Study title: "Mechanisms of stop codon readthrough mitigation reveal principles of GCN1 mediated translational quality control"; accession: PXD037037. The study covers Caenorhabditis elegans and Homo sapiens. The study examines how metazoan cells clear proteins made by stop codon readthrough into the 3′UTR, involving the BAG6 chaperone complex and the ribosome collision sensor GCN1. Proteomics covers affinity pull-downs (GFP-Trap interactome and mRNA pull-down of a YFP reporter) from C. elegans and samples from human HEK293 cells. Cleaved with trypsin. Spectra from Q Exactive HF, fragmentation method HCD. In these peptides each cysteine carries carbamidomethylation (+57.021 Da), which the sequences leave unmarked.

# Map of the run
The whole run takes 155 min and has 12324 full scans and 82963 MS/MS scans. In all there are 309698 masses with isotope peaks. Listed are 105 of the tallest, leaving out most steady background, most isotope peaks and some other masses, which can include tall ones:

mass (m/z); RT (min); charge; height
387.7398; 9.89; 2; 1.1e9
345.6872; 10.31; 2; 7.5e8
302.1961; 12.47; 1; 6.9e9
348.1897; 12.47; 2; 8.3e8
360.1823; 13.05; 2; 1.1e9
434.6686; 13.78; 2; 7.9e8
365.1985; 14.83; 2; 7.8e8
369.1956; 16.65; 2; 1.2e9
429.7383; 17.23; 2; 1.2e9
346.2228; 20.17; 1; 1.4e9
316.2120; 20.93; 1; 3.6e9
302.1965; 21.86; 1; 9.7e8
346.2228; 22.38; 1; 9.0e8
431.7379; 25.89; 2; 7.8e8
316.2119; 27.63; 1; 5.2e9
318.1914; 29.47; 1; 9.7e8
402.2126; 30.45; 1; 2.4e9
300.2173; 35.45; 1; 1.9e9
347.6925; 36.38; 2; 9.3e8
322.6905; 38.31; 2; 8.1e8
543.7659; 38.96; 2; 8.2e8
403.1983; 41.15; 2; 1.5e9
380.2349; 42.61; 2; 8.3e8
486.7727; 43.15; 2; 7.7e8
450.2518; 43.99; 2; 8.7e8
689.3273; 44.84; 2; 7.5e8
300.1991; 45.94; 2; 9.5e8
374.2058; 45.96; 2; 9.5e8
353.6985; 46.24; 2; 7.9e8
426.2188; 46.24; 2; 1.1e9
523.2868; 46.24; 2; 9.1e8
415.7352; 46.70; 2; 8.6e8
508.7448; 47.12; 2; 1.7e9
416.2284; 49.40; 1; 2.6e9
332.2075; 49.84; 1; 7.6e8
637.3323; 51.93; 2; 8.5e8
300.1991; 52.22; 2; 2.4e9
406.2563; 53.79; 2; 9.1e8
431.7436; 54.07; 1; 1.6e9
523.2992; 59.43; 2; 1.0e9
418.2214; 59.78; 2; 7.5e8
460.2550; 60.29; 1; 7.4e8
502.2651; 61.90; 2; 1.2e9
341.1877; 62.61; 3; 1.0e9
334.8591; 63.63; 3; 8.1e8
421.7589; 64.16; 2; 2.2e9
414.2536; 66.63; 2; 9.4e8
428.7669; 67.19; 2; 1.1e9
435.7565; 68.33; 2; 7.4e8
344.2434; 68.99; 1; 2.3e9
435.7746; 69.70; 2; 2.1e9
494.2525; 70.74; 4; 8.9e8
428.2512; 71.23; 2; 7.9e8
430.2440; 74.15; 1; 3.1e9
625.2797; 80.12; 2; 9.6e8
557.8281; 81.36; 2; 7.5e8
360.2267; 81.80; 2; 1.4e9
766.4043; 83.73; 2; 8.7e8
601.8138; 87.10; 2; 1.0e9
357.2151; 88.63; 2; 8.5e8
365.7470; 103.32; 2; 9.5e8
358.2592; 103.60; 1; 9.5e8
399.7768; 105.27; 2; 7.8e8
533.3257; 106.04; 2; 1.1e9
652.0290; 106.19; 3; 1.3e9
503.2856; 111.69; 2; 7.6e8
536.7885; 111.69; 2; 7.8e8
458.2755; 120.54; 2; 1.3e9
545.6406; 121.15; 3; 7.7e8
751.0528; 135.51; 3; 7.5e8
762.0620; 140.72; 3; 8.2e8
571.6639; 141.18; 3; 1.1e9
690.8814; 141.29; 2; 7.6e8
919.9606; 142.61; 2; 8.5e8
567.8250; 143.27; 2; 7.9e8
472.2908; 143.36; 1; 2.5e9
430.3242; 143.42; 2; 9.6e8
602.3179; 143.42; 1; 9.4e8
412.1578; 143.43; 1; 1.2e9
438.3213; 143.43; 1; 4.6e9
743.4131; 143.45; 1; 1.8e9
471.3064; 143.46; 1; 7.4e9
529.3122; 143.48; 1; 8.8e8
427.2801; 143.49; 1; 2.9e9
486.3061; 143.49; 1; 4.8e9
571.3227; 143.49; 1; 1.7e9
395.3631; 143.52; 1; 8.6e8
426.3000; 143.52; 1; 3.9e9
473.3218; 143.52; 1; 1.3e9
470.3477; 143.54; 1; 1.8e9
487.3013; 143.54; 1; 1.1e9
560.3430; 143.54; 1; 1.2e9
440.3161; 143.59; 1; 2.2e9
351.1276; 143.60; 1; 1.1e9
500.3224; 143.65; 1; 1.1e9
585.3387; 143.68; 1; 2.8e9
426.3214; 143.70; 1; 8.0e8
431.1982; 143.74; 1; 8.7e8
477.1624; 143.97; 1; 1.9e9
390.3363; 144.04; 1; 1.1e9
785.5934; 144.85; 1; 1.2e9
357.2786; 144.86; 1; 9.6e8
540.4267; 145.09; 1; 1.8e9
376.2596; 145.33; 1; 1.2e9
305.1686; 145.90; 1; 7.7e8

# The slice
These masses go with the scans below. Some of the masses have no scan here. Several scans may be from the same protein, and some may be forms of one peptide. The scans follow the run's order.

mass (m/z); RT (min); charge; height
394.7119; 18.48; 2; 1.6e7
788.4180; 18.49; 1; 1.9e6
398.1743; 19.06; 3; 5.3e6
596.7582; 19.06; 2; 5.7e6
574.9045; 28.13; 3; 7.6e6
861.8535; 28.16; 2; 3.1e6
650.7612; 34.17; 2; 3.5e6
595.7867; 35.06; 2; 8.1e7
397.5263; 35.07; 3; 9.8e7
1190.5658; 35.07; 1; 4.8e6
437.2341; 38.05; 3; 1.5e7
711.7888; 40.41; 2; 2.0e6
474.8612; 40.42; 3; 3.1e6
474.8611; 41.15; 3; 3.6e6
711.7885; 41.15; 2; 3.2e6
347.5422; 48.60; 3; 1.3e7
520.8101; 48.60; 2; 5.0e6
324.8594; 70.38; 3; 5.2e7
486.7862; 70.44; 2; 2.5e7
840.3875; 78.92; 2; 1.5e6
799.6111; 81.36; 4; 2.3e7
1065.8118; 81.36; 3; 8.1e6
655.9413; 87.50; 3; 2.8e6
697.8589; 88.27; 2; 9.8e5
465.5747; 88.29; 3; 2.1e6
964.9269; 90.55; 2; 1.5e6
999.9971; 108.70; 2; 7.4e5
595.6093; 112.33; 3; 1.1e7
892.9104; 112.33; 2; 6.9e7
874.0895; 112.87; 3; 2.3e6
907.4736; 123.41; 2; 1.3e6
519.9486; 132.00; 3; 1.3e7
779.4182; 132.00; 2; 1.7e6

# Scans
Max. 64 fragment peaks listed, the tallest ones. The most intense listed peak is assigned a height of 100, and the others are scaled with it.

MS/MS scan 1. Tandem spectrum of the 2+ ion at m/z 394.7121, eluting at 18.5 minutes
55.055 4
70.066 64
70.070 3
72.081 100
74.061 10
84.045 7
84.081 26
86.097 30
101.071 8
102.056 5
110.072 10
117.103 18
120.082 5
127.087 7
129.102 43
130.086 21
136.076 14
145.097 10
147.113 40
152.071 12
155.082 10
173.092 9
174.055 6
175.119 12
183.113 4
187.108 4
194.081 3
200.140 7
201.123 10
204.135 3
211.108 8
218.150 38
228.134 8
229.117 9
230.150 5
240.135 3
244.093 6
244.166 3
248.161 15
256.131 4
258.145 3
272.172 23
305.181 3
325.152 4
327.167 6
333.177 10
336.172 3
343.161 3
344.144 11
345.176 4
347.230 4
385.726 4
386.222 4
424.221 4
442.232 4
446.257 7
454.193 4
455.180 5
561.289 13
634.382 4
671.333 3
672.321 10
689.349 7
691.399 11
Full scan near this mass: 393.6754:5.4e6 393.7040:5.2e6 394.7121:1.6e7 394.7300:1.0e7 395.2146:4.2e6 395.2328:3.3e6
ID: VQDLDAK
P(correct): 99%
Source protein: Glucosidase 2 subunit beta (CELE_ZK1307.8, G5EC87)
Matched peaks: immonium V at 72.081 | y_1-H2O at 129.102 | y_1 at 147.113 | y_2 at 218.150 | immonium L/I at 86.097 | immonium K-NH3 at 84.081 | y_1-NH3 at 130.086 | y_5 at 561.289 | internal-DLD at 344.144 | y_3 at 333.177 | y_6-NH3 at 672.321 | y_2-NH3 at 201.123 | internal-DL at 229.117 | b_2-NH3 at 211.108 | b_2 at 228.134 | immonium Q at 101.071 | y_4 at 446.257 | a_2 at 200.140 | y_6 at 689.349 | immonium Q-NH3 at 84.045 | internal-QD at 244.093 | b_3-H2O at 325.152 | y_6^2 at 345.176 | b_3 at 343.161 | y_6-H2O^2 at 336.172 | y_6-H2O at 671.333

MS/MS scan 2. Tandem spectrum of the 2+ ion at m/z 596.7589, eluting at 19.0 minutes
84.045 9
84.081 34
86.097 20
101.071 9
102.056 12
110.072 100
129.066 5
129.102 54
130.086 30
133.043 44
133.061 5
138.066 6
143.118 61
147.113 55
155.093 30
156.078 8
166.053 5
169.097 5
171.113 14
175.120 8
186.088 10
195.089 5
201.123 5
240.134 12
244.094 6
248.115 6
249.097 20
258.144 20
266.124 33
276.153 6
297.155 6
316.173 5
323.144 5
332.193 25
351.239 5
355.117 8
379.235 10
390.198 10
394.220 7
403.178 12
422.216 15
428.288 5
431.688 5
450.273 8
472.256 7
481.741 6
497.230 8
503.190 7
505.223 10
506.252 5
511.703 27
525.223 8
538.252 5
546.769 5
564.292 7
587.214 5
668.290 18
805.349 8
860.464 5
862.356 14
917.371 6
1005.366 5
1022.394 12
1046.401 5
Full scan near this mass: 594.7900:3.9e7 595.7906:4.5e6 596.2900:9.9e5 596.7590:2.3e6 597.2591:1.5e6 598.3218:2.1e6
ID: GLCGHYDNEK
P(correct): 99%
Source protein: Vitellogenin-6 (vit-6, P18948)
Matched peaks: immonium H at 110.072 | a_2 at 143.118 | y_1 at 147.113 | y_1-H2O at 129.102 | immonium C(cam) at 133.043 | immonium K-NH3 at 84.081 | y_1-NH3 at 130.086 | y_8^2 at 511.703 | immonium L/I at 86.097 | y_2-H2O at 258.144 | y_5 at 668.290 | b_2 at 171.113 | y_8 at 1022.394 | immonium E at 102.056 | y_6^2 at 403.178 | y_3 at 390.198 | y_4 at 505.223 | immonium E-H2O at 84.045 | internal-CGH at 355.117 | b_5 at 525.223 | y_6 at 805.349 | a_5 at 497.230 | y_8-NH3^2 at 503.190 | internal-NE at 244.094 | y_2 at 276.153 | internal-GH at 195.089 | b_9 at 1046.401 | y_7^2 at 431.688 | y_8-NH3 at 1005.366

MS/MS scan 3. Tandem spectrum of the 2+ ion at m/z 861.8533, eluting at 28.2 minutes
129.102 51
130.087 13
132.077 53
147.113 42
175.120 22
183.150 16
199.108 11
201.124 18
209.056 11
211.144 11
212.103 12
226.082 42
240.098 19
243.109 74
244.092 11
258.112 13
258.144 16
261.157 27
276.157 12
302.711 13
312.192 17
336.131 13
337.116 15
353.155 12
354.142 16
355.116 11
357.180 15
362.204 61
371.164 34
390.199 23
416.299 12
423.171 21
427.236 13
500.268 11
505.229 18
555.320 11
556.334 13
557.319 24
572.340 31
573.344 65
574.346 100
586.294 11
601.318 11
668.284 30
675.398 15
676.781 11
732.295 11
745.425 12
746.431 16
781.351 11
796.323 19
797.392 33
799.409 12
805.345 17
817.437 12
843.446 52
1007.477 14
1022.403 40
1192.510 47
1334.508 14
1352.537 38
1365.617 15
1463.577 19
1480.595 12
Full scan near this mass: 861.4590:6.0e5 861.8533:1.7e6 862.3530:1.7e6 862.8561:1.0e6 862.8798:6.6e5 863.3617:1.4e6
Relative to scan 2, the neutral mass is about 530.19 Da heavier. The peaks in common include that scan's y_1, y_2, y_3, y_4, y_5, y_6 and y_8.
ID: NQQCGLCGHYDNEK
P(correct): 99%
Source protein: Vitellogenin-6 (vit-6, P18948)
Matched peaks: b_2 at 243.109 | y_1-H2O at 129.102 | y_10 at 1192.510 | y_1 at 147.113 | b_2-NH3 at 226.082 | y_8 at 1022.403 | y_11 at 1352.537 | b_3 at 371.164 | y_5 at 668.284 | y_3 at 390.199 | y_7-NH3^2 at 423.171 | y_13-NH3^2 at 796.323 | y_12-NH3 at 1463.577 | y_4 at 505.229 | y_6 at 805.345 | b_3-NH3 at 354.142 | y_2-H2O at 258.144 | y_11-H2O at 1334.508 | y_1-NH3 at 130.087 | y_2 at 276.157 | y_12 at 1480.595 | b_3-H2O at 353.155 | y_12-NH3^2 at 732.295 | internal-CGH at 355.116 | y_11^2 at 676.781

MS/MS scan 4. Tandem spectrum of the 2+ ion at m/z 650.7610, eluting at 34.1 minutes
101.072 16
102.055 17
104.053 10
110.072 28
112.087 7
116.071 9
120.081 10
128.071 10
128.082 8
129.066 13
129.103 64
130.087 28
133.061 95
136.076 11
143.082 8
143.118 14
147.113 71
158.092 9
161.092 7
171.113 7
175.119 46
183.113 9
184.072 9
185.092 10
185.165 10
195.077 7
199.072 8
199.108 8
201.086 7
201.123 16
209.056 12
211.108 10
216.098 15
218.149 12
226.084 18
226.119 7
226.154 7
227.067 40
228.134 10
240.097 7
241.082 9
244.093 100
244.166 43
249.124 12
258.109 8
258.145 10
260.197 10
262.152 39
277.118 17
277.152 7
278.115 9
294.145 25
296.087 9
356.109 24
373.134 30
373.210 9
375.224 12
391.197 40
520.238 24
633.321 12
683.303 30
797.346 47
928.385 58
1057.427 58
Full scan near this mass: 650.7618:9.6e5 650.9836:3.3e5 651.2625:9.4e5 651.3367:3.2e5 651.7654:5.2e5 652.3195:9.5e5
ID: DQEMNYEESR
P(correct): 99%
Source protein: Vitellogenin-6 (vit-6, P18948)
Matched peaks: b_2 at 244.093 | y_8 at 1057.427 | y_7 at 928.385 | y_6 at 797.346 | y_1 at 175.119 | b_2-NH3 at 227.067 | y_3 at 391.197 | y_2 at 262.152 | b_3 at 373.134 | y_5 at 683.303 | y_4 at 520.238 | b_3-NH3 at 356.109 | b_2-H2O at 226.084 | immonium E at 102.055 | immonium Q at 101.072 | a_2 at 216.098 | immonium Y at 136.076 | immonium M at 104.053 | internal-NY at 278.115 | y_1-NH3 at 158.092 | internal-QE at 258.109 | immonium R-NH3 at 112.087 | internal-QE-H2O at 240.097

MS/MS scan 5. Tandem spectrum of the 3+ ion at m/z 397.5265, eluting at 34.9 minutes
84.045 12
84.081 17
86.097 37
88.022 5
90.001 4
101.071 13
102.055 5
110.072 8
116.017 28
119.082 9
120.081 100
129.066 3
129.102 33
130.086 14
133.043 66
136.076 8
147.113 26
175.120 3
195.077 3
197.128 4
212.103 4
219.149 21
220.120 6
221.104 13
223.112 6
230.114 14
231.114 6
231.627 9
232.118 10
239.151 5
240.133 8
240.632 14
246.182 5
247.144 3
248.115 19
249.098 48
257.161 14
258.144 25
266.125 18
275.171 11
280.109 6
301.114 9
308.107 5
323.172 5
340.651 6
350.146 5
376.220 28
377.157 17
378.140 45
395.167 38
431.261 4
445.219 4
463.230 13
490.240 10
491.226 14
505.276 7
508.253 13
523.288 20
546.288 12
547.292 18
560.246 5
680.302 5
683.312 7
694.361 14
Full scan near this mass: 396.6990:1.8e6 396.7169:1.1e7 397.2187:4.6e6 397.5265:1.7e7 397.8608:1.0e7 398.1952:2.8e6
ID: QHEICFTQK
P(correct): 99%
Source protein: Vitellogenin-6 (vit-6, P18948)
Matched peaks: immonium F at 120.081 | immonium C(cam) at 133.043 | b_2-NH3 at 249.098 | b_3-NH3 at 378.140 | b_3 at 395.167 | immonium L/I at 86.097 | y_1-H2O at 129.102 | y_3 at 376.220 | y_1 at 147.113 | y_2-NH3 at 258.144 | y_4 at 523.288 | b_2-H2O at 248.115 | b_2 at 266.125 | immonium K-NH3 at 84.081 | b_3-H2O at 377.157 | y_2-H2O at 257.161 | y_1-NH3 at 130.086 | internal-TQ at 230.114 | b_4-NH3 at 491.226 | a_1 at 101.071 | y_7^2 at 463.230 | b_4 at 508.253 | immonium E-H2O at 84.045 | y_2 at 275.171 | b_4-H2O at 490.240 | immonium H at 110.072 | y_4-H2O at 505.276 | y_5 at 683.312 | immonium E at 102.055 | internal-CF at 308.107 | internal-TQ-H2O at 212.103

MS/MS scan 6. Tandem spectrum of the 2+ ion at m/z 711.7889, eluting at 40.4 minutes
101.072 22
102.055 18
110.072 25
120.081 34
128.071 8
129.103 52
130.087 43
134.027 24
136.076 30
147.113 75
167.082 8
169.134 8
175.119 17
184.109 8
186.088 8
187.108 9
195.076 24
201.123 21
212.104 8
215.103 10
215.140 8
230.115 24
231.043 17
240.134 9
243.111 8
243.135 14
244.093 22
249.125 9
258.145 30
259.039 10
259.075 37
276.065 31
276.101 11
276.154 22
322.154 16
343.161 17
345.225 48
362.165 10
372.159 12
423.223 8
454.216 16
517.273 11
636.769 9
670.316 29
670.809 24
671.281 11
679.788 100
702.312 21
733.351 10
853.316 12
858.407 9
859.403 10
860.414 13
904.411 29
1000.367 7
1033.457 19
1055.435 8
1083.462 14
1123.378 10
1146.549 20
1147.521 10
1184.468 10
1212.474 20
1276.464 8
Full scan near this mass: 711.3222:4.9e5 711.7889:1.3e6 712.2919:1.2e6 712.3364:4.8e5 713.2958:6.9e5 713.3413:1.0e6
ID: CN(deam)YEREM(ox)FEK
P(correct): 99%
Source protein: Vitellogenin-6 (vit-6, P18948)
Matched peaks: prec-CH4SO^2 at 679.788 | y_1 at 147.113 | y_1-H2O at 129.103 | y_1-NH3 at 130.087 | immonium F at 120.081 | b_2 at 276.065 | immonium Y at 136.076 | y_2-H2O at 258.145 | y_2 at 276.154 | immonium E at 102.055 | b_6 at 853.316 | y_8 at 1147.521 | b_2-NH3 at 259.039 | y_3 at 423.223 | b_9 at 1276.464 | b_7 at 1000.367

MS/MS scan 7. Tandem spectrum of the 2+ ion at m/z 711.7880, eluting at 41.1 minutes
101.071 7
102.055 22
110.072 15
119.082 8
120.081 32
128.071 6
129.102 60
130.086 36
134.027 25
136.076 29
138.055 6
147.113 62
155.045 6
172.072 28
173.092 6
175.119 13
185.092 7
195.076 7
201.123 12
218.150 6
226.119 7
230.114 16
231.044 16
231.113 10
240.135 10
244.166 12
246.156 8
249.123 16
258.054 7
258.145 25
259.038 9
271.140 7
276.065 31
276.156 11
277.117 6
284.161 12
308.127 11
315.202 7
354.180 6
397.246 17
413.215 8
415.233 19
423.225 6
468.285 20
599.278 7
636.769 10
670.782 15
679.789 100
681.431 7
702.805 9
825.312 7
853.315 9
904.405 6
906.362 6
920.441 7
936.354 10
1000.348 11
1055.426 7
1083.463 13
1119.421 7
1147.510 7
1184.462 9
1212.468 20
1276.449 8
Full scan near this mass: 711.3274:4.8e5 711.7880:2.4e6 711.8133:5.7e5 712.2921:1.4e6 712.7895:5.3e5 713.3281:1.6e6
The same precursor as scan 6. The peaks in common include that scan's b_2, b_6, b_7, y_1, y_2, y_3 and y_8.
ID: CN(deam)YEREM(ox)FEK
P(correct): 99%
Source protein: Vitellogenin-6 (vit-6, P18948)
Matched peaks: prec-CH4SO^2 at 679.789 | y_1 at 147.113 | y_1-H2O at 129.102 | y_1-NH3 at 130.086 | immonium F at 120.081 | b_2 at 276.065 | immonium Y at 136.076 | y_2-H2O at 258.145 | immonium E at 102.055 | b_9-CH4SO at 1212.468 | y_2 at 276.156 | b_7 at 1000.348 | b_7-CH4SO at 936.354 | b_2-NH3 at 259.038 | b_6 at 853.315 | b_2-H2O at 258.054 | y_8 at 1147.510 | y_3 at 423.225

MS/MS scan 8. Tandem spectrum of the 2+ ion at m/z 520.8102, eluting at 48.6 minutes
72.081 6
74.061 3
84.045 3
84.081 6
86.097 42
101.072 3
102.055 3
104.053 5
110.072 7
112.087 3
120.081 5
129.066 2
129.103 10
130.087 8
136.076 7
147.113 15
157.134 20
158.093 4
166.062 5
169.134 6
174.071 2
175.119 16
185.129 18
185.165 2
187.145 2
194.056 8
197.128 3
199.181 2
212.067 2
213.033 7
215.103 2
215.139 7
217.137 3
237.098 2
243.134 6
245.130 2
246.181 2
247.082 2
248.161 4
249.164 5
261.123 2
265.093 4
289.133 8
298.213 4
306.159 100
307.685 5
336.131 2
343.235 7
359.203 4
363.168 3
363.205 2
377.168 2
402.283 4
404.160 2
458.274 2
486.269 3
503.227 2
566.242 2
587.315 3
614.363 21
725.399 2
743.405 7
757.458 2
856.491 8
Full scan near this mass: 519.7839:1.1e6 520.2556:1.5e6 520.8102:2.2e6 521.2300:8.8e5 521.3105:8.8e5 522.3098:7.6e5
ID: ALLEPDRVK
P(correct): 98%
Source protein: Glucosidase 2 subunit beta (CELE_ZK1307.8, G5EC87)
Matched peaks: immonium L/I at 86.097 | y_5 at 614.363 | a_2 at 157.134 | b_2 at 185.129 | y_1 at 147.113 | y_1-H2O at 129.103 | y_7 at 856.491 | y_1-NH3 at 130.087 | y_6 at 743.405 | immonium V at 72.081 | immonium K-NH3 at 84.081 | y_5^2 at 307.685 | y_3 at 402.283 | b_3 at 298.213 | immonium E at 102.055 | immonium E-H2O at 84.045 | immonium R-NH3 at 112.087 | y_6-H2O at 725.399 | y_6-H2O^2 at 363.205 | y_2 at 246.181

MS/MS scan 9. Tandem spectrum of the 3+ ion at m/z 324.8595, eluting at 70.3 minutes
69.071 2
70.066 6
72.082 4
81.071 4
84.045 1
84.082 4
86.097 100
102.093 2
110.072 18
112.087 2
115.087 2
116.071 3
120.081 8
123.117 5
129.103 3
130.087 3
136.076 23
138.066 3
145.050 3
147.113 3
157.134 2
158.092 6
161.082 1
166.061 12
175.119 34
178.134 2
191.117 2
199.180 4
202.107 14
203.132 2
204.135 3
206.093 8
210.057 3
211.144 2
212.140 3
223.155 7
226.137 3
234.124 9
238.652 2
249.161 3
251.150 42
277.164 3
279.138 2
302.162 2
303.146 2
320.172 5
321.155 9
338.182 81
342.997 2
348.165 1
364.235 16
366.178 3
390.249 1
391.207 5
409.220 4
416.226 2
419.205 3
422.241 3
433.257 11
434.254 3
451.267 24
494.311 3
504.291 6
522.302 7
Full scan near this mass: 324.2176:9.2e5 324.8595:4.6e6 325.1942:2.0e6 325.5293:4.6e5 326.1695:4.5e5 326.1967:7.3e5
ID: IHLSALYR
P(correct): 99%
Source protein: Vitellogenin-6 (vit-6, P18948)
Matched peaks: immonium L/I at 86.097 | y_2 at 338.182 | b_2 at 251.150 | y_1 at 175.119 | b_4 at 451.267 | immonium Y at 136.076 | immonium H at 110.072 | b_3 at 364.235 | b_4-H2O at 433.257 | y_2-NH3 at 321.155 | b_5 at 522.302 | a_2 at 223.155 | y_1-NH3 at 158.092 | b_5-H2O at 504.291 | y_2-H2O at 320.172 | internal-HLSA at 409.220 | b_4^2 at 226.137 | a_5 at 494.311 | immonium R-NH3 at 112.087 | y_2-NH3^2 at 161.082

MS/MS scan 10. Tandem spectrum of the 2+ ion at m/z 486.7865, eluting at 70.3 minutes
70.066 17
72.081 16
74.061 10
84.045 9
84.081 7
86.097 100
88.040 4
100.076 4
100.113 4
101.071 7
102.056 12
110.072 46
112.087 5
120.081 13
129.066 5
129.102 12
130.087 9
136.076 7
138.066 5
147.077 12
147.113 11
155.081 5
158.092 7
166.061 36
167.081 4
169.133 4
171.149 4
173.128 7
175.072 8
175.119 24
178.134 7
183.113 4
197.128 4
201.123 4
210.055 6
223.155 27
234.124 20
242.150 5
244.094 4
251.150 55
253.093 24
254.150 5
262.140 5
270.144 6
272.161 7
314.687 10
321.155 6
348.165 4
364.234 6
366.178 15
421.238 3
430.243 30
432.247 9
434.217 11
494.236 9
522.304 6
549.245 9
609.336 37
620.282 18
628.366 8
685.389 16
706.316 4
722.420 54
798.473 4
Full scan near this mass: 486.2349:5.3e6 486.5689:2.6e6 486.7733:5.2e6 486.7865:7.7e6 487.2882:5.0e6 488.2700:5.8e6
The same neutral mass as scan 9, at another charge and at about the same time. The peaks in common include that scan's b_2, b_3, b_5 and y_1.
ID: IHLSALYR
P(correct): 99%
Source protein: Vitellogenin-6 (vit-6, P18948)
Matched peaks: immonium L/I at 86.097 | b_2 at 251.150 | y_6 at 722.420 | immonium H at 110.072 | y_5 at 609.336 | y_7^2 at 430.243 | a_2 at 223.155 | y_1 at 175.119 | immonium Y at 136.076 | y_1-NH3 at 158.092 | internal-LS-CO at 173.128 | internal-LSA at 272.161 | b_5 at 522.304 | b_3 at 364.234 | y_2-NH3 at 321.155 | immonium R-NH3 at 112.087 | internal-LSA-H2O at 254.150 | internal-LS-H2O at 183.113 | internal-LS at 201.123 | y_7-H2O^2 at 421.238

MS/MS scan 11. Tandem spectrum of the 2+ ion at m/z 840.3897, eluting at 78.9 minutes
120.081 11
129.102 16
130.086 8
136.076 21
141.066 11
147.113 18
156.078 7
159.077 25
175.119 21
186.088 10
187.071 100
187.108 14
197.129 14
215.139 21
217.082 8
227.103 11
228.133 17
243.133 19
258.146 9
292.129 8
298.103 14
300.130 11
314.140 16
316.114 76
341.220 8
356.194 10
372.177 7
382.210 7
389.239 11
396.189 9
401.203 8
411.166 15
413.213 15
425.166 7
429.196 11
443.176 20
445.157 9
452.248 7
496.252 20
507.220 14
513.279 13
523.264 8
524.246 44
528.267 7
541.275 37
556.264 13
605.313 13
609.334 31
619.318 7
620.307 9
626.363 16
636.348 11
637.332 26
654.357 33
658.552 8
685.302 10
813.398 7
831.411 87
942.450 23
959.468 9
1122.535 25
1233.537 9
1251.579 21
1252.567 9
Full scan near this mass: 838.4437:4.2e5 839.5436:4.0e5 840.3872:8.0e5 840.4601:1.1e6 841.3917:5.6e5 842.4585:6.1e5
ID: GEEIEYQPESEIEK
P(correct): 99%
Source protein: Vitellogenin-6 (vit-6, P18948)
Matched peaks: b_2 at 187.071 | y_7 at 831.411 | b_3 at 316.114 | y_9 at 1122.535 | a_2 at 159.077 | y_8-NH3 at 942.450 | internal-EI-CO at 215.139 | immonium Y at 136.076 | y_10 at 1251.579 | internal-PESE at 443.176 | internal-EI at 243.133 | y_1 at 147.113 | y_1-H2O at 129.102 | b_3-H2O at 298.103 | y_5 at 605.313 | internal-PESEI at 556.264 | b_4 at 429.196 | y_3 at 389.239 | internal-PE at 227.103 | internal-PESEIE at 685.302 | y_8 at 959.468 | y_2-H2O at 258.146 | y_1-NH3 at 130.086 | a_4 at 401.203 | internal-YQ at 292.129 | internal-ES at 217.082 | internal-EEI at 372.177 | y_7-H2O at 813.398

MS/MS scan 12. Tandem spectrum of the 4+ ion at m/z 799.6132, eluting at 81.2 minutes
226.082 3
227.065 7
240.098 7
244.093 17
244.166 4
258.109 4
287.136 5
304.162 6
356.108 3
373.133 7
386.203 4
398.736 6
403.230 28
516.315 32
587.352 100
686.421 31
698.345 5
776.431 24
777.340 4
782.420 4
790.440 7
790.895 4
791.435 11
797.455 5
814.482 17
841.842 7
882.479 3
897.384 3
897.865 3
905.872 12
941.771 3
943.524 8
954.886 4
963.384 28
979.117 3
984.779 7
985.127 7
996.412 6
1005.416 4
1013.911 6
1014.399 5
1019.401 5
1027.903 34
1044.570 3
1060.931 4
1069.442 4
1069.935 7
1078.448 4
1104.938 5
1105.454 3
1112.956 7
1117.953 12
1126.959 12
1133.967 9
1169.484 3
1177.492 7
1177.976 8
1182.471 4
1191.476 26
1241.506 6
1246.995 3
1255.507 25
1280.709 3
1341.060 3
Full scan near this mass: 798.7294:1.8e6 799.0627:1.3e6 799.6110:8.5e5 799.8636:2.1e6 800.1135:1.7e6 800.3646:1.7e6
ID: DQEMNYEESRREQDDEPTEQVAIVER
P(correct): 99%
Source protein: Vitellogenin-6 (vit-6, P18948)
Matched peaks: y_5 at 587.352 | b_16^2 at 1027.903 | y_4 at 516.315 | y_6 at 686.421 | y_3 at 403.230 | b_15^2 at 963.384 | b_19^2 at 1191.476 | b_20^2 at 1255.507 | y_7 at 814.482 | b_2 at 244.093 | b_18^2 at 1126.959 | b_18-H2O^2 at 1117.953 | b_14^2 at 905.872 | y_8 at 943.524 | y_24^3 at 984.779 | b_3 at 373.133 | internal-QE-H2O at 240.098 | b_2-NH3 at 227.065 | y_2 at 304.162 | y_7-H2O^2 at 398.736 | y_2-NH3 at 287.136 | y_7-NH3 at 797.455 | b_16-NH3^2 at 1019.401 | b_19-H2O^2 at 1182.471 | y_3-NH3 at 386.203 | internal-QE at 258.109 | b_3-NH3 at 356.108 | b_2-H2O at 226.082 | y_9 at 1044.570 | b_20-NH3^2 at 1246.995 | y_23^3 at 941.771

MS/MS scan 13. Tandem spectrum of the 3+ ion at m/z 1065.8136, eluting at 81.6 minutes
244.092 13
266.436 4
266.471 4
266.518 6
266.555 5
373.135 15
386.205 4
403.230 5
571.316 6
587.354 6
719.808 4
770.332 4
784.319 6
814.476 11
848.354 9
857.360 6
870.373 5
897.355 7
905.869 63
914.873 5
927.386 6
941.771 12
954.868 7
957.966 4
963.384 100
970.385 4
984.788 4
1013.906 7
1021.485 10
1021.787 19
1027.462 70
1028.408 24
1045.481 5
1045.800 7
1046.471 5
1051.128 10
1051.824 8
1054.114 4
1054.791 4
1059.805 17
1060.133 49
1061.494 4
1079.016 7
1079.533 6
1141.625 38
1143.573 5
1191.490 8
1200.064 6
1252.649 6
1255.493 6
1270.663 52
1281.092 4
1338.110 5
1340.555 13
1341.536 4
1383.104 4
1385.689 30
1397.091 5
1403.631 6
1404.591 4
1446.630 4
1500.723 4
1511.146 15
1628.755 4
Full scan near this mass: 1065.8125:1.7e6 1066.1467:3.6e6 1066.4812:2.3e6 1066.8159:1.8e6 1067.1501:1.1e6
The same neutral mass as scan 12, in a different charge state and at about the same time. Shared peaks include scan 12's b_14^2, b_15^2, b_19^2, b_20^2, y_3, y_5, y_7 and y_23^3.
ID: DQEMNYEESRREQDDEPTEQVAIVER
P(correct): 99%
Source protein: Vitellogenin-6 (vit-6, P18948)
Matched peaks: b_15^2 at 963.384 | y_25^3 at 1027.462 | b_14^2 at 905.869 | y_11 at 1270.663 | prec-NH3^3 at 1060.133 | y_10 at 1141.625 | y_12 at 1385.689 | prec-H2O^3 at 1059.805 | b_3 at 373.135 | b_25^2 at 1511.146 | b_2 at 244.092 | b_22^2 at 1340.555 | y_23^3 at 941.771 | y_7 at 814.476 | b_13^2 at 848.354 | b_19^2 at 1191.490 | b_14-NH3^2 at 897.355 | y_18^2 at 1079.016 | b_15-NH3^2 at 954.868 | b_20^2 at 1255.493 | y_10^2 at 571.316 | y_5 at 587.354 | y_11-H2O at 1252.649 | y_23-NH3^2 at 1403.631 | b_12^2 at 784.319 | y_19^2 at 1143.573 | y_22-NH3^2 at 1338.110 | b_23^2 at 1397.091 | y_3 at 403.230 | b_24^2 at 1446.630 | y_21-NH3^2 at 1281.092 | b_11^2 at 719.808 | y_14 at 1628.755 | y_3-NH3 at 386.205 | y_13 at 1500.723

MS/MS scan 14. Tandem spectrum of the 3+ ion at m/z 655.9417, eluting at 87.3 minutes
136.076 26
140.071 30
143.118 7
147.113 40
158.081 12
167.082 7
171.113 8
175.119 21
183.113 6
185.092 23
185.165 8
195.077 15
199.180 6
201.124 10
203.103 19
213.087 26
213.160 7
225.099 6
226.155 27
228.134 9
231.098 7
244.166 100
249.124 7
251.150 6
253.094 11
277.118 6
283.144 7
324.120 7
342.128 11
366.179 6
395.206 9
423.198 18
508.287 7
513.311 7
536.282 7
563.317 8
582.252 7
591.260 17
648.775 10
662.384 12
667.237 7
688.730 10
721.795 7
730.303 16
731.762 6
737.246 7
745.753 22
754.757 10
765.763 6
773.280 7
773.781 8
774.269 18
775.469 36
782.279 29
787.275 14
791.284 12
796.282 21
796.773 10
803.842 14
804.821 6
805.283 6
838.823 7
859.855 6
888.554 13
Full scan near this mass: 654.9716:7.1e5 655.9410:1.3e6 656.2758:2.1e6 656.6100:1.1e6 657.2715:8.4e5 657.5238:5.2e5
ID: ETEFYDAENQENTIPK plus a calcium ion in place of two protons (+37.947 Da), site not determined
P(correct): 40%
Source protein: Vitellogenin-6 (vit-6, P18948), if the peptide is right
Matched peaks: y_2 at 244.166 | y_1 at 147.113 | y_2-H2O at 226.155 | immonium Y at 136.076 | b_2-H2O at 213.087 | a_2 at 203.103 | y_10^2 at 591.260 | y_12^2 at 730.303 | y_13^2 at 803.842 | b_3-H2O at 342.128 | y_11^2 at 648.775 | b_2 at 231.098 | y_10-H2O^2 at 582.252 | y_12-NH3^2 at 721.795 | y_14-NH3^2 at 859.855

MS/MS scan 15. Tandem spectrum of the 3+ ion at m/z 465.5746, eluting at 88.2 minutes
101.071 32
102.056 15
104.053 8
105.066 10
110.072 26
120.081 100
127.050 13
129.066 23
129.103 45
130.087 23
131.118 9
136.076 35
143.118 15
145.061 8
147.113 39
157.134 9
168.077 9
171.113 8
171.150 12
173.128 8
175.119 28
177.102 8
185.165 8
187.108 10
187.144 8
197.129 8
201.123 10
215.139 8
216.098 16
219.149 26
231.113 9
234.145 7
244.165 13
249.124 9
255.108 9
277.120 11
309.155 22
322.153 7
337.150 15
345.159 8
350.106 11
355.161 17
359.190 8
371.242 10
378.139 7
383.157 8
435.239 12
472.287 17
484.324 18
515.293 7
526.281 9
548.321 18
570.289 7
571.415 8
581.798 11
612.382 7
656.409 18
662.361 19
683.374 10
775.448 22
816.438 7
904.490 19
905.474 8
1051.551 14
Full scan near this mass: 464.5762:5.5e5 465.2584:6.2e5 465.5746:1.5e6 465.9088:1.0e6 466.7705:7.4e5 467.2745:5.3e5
ID: AGSQFELFRPDK
P(correct): 99%
Source protein: Proteasome subunit beta (pbs-1, Q966I8)
Matched peaks: immonium F at 120.081 | y_1-H2O at 129.103 | y_1 at 147.113 | a_2 at 101.071 | y_1-NH3 at 130.087 | b_2 at 129.066 | y_6 at 775.448 | y_5 at 662.361 | y_7 at 904.490 | b_3 at 216.098 | immonium E at 102.056 | y_8 at 1051.551 | y_9-NH3^2 at 581.798 | y_8^2 at 526.281 | y_3 at 359.190 | y_4 at 515.293

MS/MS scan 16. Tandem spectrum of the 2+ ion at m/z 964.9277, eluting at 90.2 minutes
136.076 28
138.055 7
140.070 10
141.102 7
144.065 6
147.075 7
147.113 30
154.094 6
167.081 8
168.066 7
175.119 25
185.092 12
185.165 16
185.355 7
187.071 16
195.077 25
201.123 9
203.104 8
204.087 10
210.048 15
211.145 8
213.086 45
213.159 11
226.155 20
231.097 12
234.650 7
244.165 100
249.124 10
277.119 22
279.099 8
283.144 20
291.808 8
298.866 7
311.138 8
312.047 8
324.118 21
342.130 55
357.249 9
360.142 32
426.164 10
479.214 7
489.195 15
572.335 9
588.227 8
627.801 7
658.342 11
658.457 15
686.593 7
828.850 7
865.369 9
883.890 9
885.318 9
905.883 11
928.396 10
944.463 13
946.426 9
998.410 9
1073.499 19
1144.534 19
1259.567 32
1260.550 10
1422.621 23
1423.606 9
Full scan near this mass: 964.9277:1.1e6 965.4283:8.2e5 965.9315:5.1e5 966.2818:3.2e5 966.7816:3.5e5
ID: ETEFYDAEN(deam)QENTIPK
P(correct): 75%
Alternative assignments: ETEFYDAENQ(deam)ENTIPK, probability 20%
The fragments leave the site open.
Source protein: Vitellogenin-6 (vit-6, P18948)
Matched peaks (best match): y_2 at 244.165 | b_3-H2O at 342.130 | b_2-H2O at 213.086 | y_11 at 1259.567 | b_3 at 360.142 | y_1 at 147.113 | immonium Y at 136.076 | y_12 at 1422.621 | internal-EF at 277.119 | internal-FY-CO at 283.144 | y_2-H2O at 226.155 | y_10 at 1144.534 | y_9 at 1073.499 | internal-DA at 187.071 | b_4-H2O at 489.195 | y_8 at 944.463 | b_2 at 231.097 | internal-FYD at 426.164 | internal-EF-CO at 249.124 | y_5 at 572.335 | y_3 at 357.249 | internal-FY at 311.138 | a_2 at 203.104 | internal-IP at 211.145

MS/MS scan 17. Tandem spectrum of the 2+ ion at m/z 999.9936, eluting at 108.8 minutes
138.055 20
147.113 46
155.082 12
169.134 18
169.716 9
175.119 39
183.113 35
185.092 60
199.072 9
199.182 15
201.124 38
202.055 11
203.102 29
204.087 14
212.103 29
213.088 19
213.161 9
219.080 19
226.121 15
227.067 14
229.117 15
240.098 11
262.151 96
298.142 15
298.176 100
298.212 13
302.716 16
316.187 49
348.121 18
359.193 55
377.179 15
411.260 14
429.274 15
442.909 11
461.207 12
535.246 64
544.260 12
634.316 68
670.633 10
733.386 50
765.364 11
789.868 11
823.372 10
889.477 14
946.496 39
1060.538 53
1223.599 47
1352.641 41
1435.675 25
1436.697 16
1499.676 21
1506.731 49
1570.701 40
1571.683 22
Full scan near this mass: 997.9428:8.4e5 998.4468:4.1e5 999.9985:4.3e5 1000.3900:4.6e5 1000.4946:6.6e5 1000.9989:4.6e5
ID: TTLIAM(ox)EYNGGVVVGTDSR
P(correct): 99%
Source protein: Proteasome subunit beta (pbs-1, Q966I8)
Matched peaks: b_3-H2O at 298.176 | y_2 at 262.151 | y_6 at 634.316 | y_5 at 535.246 | b_2-H2O at 185.092 | y_11 at 1060.538 | y_7 at 733.386 | b_3 at 316.187 | y_12 at 1223.599 | y_13 at 1352.641 | y_15 at 1570.701 | y_10 at 946.496 | y_1 at 175.119 | b_2 at 203.102 | y_14-CH4SO at 1435.675 | y_14 at 1499.676 | internal-AM(ox) at 219.080 | internal-AM(ox)E at 348.121 | y_3 at 377.179 | b_4 at 429.274 | b_4-H2O at 411.260 | y_9 at 889.477 | internal-LIA at 298.212 | internal-IAM(ox)E at 461.207

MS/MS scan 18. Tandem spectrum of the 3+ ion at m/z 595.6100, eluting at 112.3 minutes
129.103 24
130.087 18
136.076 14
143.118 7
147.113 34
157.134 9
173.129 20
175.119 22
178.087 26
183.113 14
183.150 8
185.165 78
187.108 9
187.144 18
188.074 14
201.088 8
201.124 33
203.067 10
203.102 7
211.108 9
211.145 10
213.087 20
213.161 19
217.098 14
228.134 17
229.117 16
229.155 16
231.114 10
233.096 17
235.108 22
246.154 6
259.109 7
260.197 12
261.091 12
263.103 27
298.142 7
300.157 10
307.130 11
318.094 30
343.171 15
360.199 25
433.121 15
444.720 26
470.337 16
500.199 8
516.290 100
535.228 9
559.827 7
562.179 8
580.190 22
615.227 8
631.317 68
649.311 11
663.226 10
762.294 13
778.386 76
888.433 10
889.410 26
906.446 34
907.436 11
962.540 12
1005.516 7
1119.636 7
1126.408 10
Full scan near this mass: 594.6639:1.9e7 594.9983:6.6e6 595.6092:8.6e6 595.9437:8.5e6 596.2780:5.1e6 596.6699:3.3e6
ID: FDSDDVTVQFDGVNAR
P(correct): 99%
Source protein: Vitellogenin-6 (vit-6, P18948)
Matched peaks: y_5 at 516.290 | y_7 at 778.386 | y_6 at 631.317 | y_8 at 906.446 | internal-VT at 201.124 | internal-DSD at 318.094 | b_2 at 263.103 | y_8-H2O^2 at 444.720 | y_8-NH3 at 889.410 | y_3 at 360.199 | b_5 at 580.190 | a_2 at 235.108 | y_1 at 175.119 | internal-VT-CO at 173.129 | internal-VQ at 228.134 | internal-DSDD at 433.121 | y_3-NH3 at 343.171 | internal-VT-H2O at 183.113 | b_7-H2O at 762.294 | internal-DS at 203.067 | y_8-H2O at 888.433 | b_5-H2O at 562.179 | y_9 at 1005.516 | y_2 at 246.154

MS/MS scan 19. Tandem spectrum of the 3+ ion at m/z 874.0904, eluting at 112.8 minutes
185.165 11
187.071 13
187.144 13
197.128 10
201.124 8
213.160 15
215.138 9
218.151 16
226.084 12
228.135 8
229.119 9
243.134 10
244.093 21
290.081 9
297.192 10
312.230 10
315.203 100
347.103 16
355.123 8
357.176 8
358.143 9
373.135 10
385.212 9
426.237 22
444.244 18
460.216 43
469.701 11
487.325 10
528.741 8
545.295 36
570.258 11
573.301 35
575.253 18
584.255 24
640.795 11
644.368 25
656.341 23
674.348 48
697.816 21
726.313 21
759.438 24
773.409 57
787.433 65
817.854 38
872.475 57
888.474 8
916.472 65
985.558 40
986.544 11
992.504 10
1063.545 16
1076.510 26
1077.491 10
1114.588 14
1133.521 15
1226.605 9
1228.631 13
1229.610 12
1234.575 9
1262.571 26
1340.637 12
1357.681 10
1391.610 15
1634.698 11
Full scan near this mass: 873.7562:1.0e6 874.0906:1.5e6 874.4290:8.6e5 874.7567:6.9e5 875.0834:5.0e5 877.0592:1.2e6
ID: RSTDITIECGEENELVEVTEPAK picked at isotope +1
P(correct): 99%
Source protein: Glucosidase 2 subunit beta (CELE_ZK1307.8, G5EC87)
Matched peaks: y_3 at 315.203 | b_8 at 916.472 | b_7 at 787.433 | y_8 at 872.475 | y_7 at 773.409 | b_6 at 674.348 | b_4 at 460.216 | y_9 at 985.558 | b_14^2 at 817.854 | y_5 at 545.295 | b_5 at 573.301 | b_9 at 1076.510 | b_11 at 1262.571 | y_6 at 644.368 | a_7 at 759.438 | b_6-H2O at 656.341 | y_4-H2O at 426.237 | internal-EN at 244.093 | y_4 at 444.244 | y_2 at 218.151 | internal-ECG at 347.103 | b_12 at 1391.610 | b_10 at 1133.521 | internal-LV at 213.160 | y_10 at 1114.588 | internal-IT-CO at 187.144 | y_11 at 1228.631 | internal-GE at 187.071 | internal-EN-H2O at 226.084 | internal-LV-CO at 185.165 | b_14 at 1634.698 | internal-IT-H2O at 197.128 | y_12 at 1357.681 | y_3-H2O at 297.192 | internal-EEN at 373.135 | internal-IE at 243.134 | internal-DI at 229.119 | internal-EC at 290.081 | b_7-H2O^2 at 385.212 | a_11 at 1234.575 | internal-IT at 215.138 | internal-EEN-H2O at 355.123 | a_8 at 888.474 | internal-NEL at 357.176 | y_2-NH3 at 201.124

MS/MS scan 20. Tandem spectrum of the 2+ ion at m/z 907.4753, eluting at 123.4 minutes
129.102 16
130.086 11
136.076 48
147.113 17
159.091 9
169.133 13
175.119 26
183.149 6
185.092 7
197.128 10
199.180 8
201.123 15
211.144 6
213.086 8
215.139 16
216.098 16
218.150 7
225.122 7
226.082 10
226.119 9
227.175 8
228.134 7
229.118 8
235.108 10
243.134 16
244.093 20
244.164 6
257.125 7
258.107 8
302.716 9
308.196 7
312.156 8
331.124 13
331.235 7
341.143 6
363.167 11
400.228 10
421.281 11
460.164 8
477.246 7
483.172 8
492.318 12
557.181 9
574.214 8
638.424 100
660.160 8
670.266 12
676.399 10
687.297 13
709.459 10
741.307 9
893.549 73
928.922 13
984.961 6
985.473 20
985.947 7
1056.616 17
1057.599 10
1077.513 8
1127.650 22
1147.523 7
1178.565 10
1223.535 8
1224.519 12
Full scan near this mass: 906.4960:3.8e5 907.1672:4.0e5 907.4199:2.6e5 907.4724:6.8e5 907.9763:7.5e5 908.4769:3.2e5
ID: NETDNIAYPSAPPLLAK
P(correct): 99%
Source protein: Transmembrane protein 210 (CELE_ZK154.6, Q94315)
Matched peaks: y_6 at 638.424 | y_9 at 893.549 | immonium Y at 136.076 | y_11 at 1127.650 | b_2 at 244.093 | y_1 at 147.113 | y_10 at 1056.616 | y_1-H2O at 129.102 | a_2 at 216.098 | y_2-NH3 at 201.123 | b_6 at 687.297 | internal-TDN at 331.124 | internal-PPLLA at 492.318 | b_6-NH3 at 670.266 | internal-PPLL at 421.281 | y_1-NH3 at 130.086 | b_2-H2O at 226.082 | internal-AY at 235.108 | y_7 at 709.459 | b_5-NH3 at 557.181 | b_7-NH3 at 741.307 | internal-LL at 227.175 | b_5 at 574.214 | b_4 at 460.164 | internal-LL-CO at 199.180 | internal-NI at 228.134 | internal-PPL at 308.196 | internal-PS at 185.092 | y_2 at 218.150 | y_3 at 331.235 | internal-PL-CO at 183.149 | internal-PL at 211.144

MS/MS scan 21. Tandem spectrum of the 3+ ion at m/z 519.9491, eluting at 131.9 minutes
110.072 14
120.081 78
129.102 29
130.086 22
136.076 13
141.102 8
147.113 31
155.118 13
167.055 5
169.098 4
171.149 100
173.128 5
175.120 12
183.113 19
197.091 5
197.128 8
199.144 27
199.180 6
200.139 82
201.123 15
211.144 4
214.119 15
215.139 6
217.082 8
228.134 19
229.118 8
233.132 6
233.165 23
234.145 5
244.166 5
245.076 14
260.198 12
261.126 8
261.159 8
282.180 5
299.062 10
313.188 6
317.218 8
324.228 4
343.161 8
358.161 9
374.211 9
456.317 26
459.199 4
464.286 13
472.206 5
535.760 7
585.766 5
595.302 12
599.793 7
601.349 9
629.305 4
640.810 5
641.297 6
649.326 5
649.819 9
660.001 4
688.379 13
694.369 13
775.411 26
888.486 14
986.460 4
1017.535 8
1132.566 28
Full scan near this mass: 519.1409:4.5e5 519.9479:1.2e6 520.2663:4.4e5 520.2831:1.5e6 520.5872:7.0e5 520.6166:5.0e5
ID: VVNIDELSSHFGLK
P(correct): 99%
Source protein: Isoform a of DDRGK domain-containing protein 1 (ufbp-1, P34623-2) (or a close relative)
Matched peaks: a_2 at 171.149 | internal-NI-CO at 200.139 | immonium F at 120.081 | y_1 at 147.113 | y_1-H2O at 129.102 | y_10 at 1132.566 | b_2 at 199.144 | y_7 at 775.411 | y_1-NH3 at 130.086 | internal-LS-H2O at 183.113 | internal-NI at 228.134 | internal-VN at 214.119 | internal-LS at 201.123 | y_8 at 888.486 | immonium H at 110.072 | internal-DE at 245.076 | y_4 at 464.286 | y_6 at 688.379 | y_2 at 260.198 | internal-IDE at 358.161 | b_12^2 at 649.819 | y_5 at 601.349 | internal-NID at 343.161 | internal-ID at 229.118 | y_9 at 1017.535 | internal-DE-CO at 217.082 | y_3 at 317.218 | b_3 at 313.188 | internal-LS-CO at 173.128 | b_12-H2O^2 at 640.810 | internal-NIDE at 472.206 | internal-SSHF at 459.199

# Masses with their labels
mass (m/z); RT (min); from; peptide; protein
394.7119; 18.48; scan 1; VQDLDAK; Glucosidase 2 subunit beta (G5EC87)
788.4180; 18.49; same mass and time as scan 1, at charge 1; VQDLDAK; Glucosidase 2 subunit beta (G5EC87)
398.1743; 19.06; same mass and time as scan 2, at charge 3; GLCGHYDNEK; vit-6
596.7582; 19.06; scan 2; GLCGHYDNEK; vit-6
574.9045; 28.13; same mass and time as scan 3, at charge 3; NQQCGLCGHYDNEK; vit-6
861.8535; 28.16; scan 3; NQQCGLCGHYDNEK; vit-6
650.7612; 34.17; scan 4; DQEMNYEESR; vit-6
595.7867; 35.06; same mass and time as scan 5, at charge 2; QHEICFTQK; vit-6
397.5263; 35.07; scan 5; QHEICFTQK; vit-6
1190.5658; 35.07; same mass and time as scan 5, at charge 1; QHEICFTQK; vit-6
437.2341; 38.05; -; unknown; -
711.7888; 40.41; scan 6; CN(deam)YEREM(ox)FEK; vit-6
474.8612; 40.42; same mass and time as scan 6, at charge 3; CN(deam)YEREM(ox)FEK; vit-6
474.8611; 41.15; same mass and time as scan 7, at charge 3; CN(deam)YEREM(ox)FEK; vit-6
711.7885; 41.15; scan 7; CN(deam)YEREM(ox)FEK; vit-6
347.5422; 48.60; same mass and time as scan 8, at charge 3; ALLEPDRVK; Glucosidase 2 subunit beta (G5EC87)
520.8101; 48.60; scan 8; ALLEPDRVK; Glucosidase 2 subunit beta (G5EC87)
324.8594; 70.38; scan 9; IHLSALYR; vit-6
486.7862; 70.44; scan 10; IHLSALYR; vit-6
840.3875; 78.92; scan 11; GEEIEYQPESEIEK; vit-6
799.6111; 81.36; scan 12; DQEMNYEESRREQDDEPTEQVAIVER; vit-6
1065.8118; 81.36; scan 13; DQEMNYEESRREQDDEPTEQVAIVER; vit-6
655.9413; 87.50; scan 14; ETEFYDAENQENTIPK and a calcium ion in place of two protons (+37.947 Da), position not fixed by the fragments (only a guess); vit-6, if the peptide is right
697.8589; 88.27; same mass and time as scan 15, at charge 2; AGSQFELFRPDK; pbs-1
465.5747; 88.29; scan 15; AGSQFELFRPDK; pbs-1
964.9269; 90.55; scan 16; ETEFYDAEN(deam)QENTIPK (site uncertain); vit-6
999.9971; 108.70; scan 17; TTLIAM(ox)EYNGGVVVGTDSR; pbs-1
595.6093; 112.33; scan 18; FDSDDVTVQFDGVNAR; vit-6
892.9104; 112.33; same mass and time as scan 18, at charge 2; FDSDDVTVQFDGVNAR; vit-6
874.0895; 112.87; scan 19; RSTDITIECGEENELVEVTEPAK picked at isotope +1; Glucosidase 2 subunit beta (G5EC87)
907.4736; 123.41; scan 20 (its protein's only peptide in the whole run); NETDNIAYPSAPPLLAK; Transmembrane protein 210 (Q94315) (rests on one peptide)
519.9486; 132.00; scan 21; VVNIDELSSHFGLK; ufbp-1 (or a close relative)
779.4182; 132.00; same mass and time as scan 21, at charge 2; VVNIDELSSHFGLK; ufbp-1 (or a close relative)

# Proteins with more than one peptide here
- Scans 1, 8 and 19: 3 peptides of Glucosidase 2 subunit beta (CELE_ZK1307.8, G5EC87). These scans cover residues 176-184, 367-373 and 460-482 of its 507 residues.
- Scans 2, 3, 4, 5, 6, 7, 9, 10, 11, 12, 13, 16 and 18: 10 peptides of Vitellogenin-6 (vit-6, P18948). These scans cover residues 1421-1434, 1449-1502, 1514-1523 and 1539-1573 of its 1651 residues. Scan 14 may belong here too.
- Scans 15 and 17: 2 peptides of Proteasome subunit beta (pbs-1, Q966I8). These scans cover residues 27-45 and 208-219 of its 242 residues.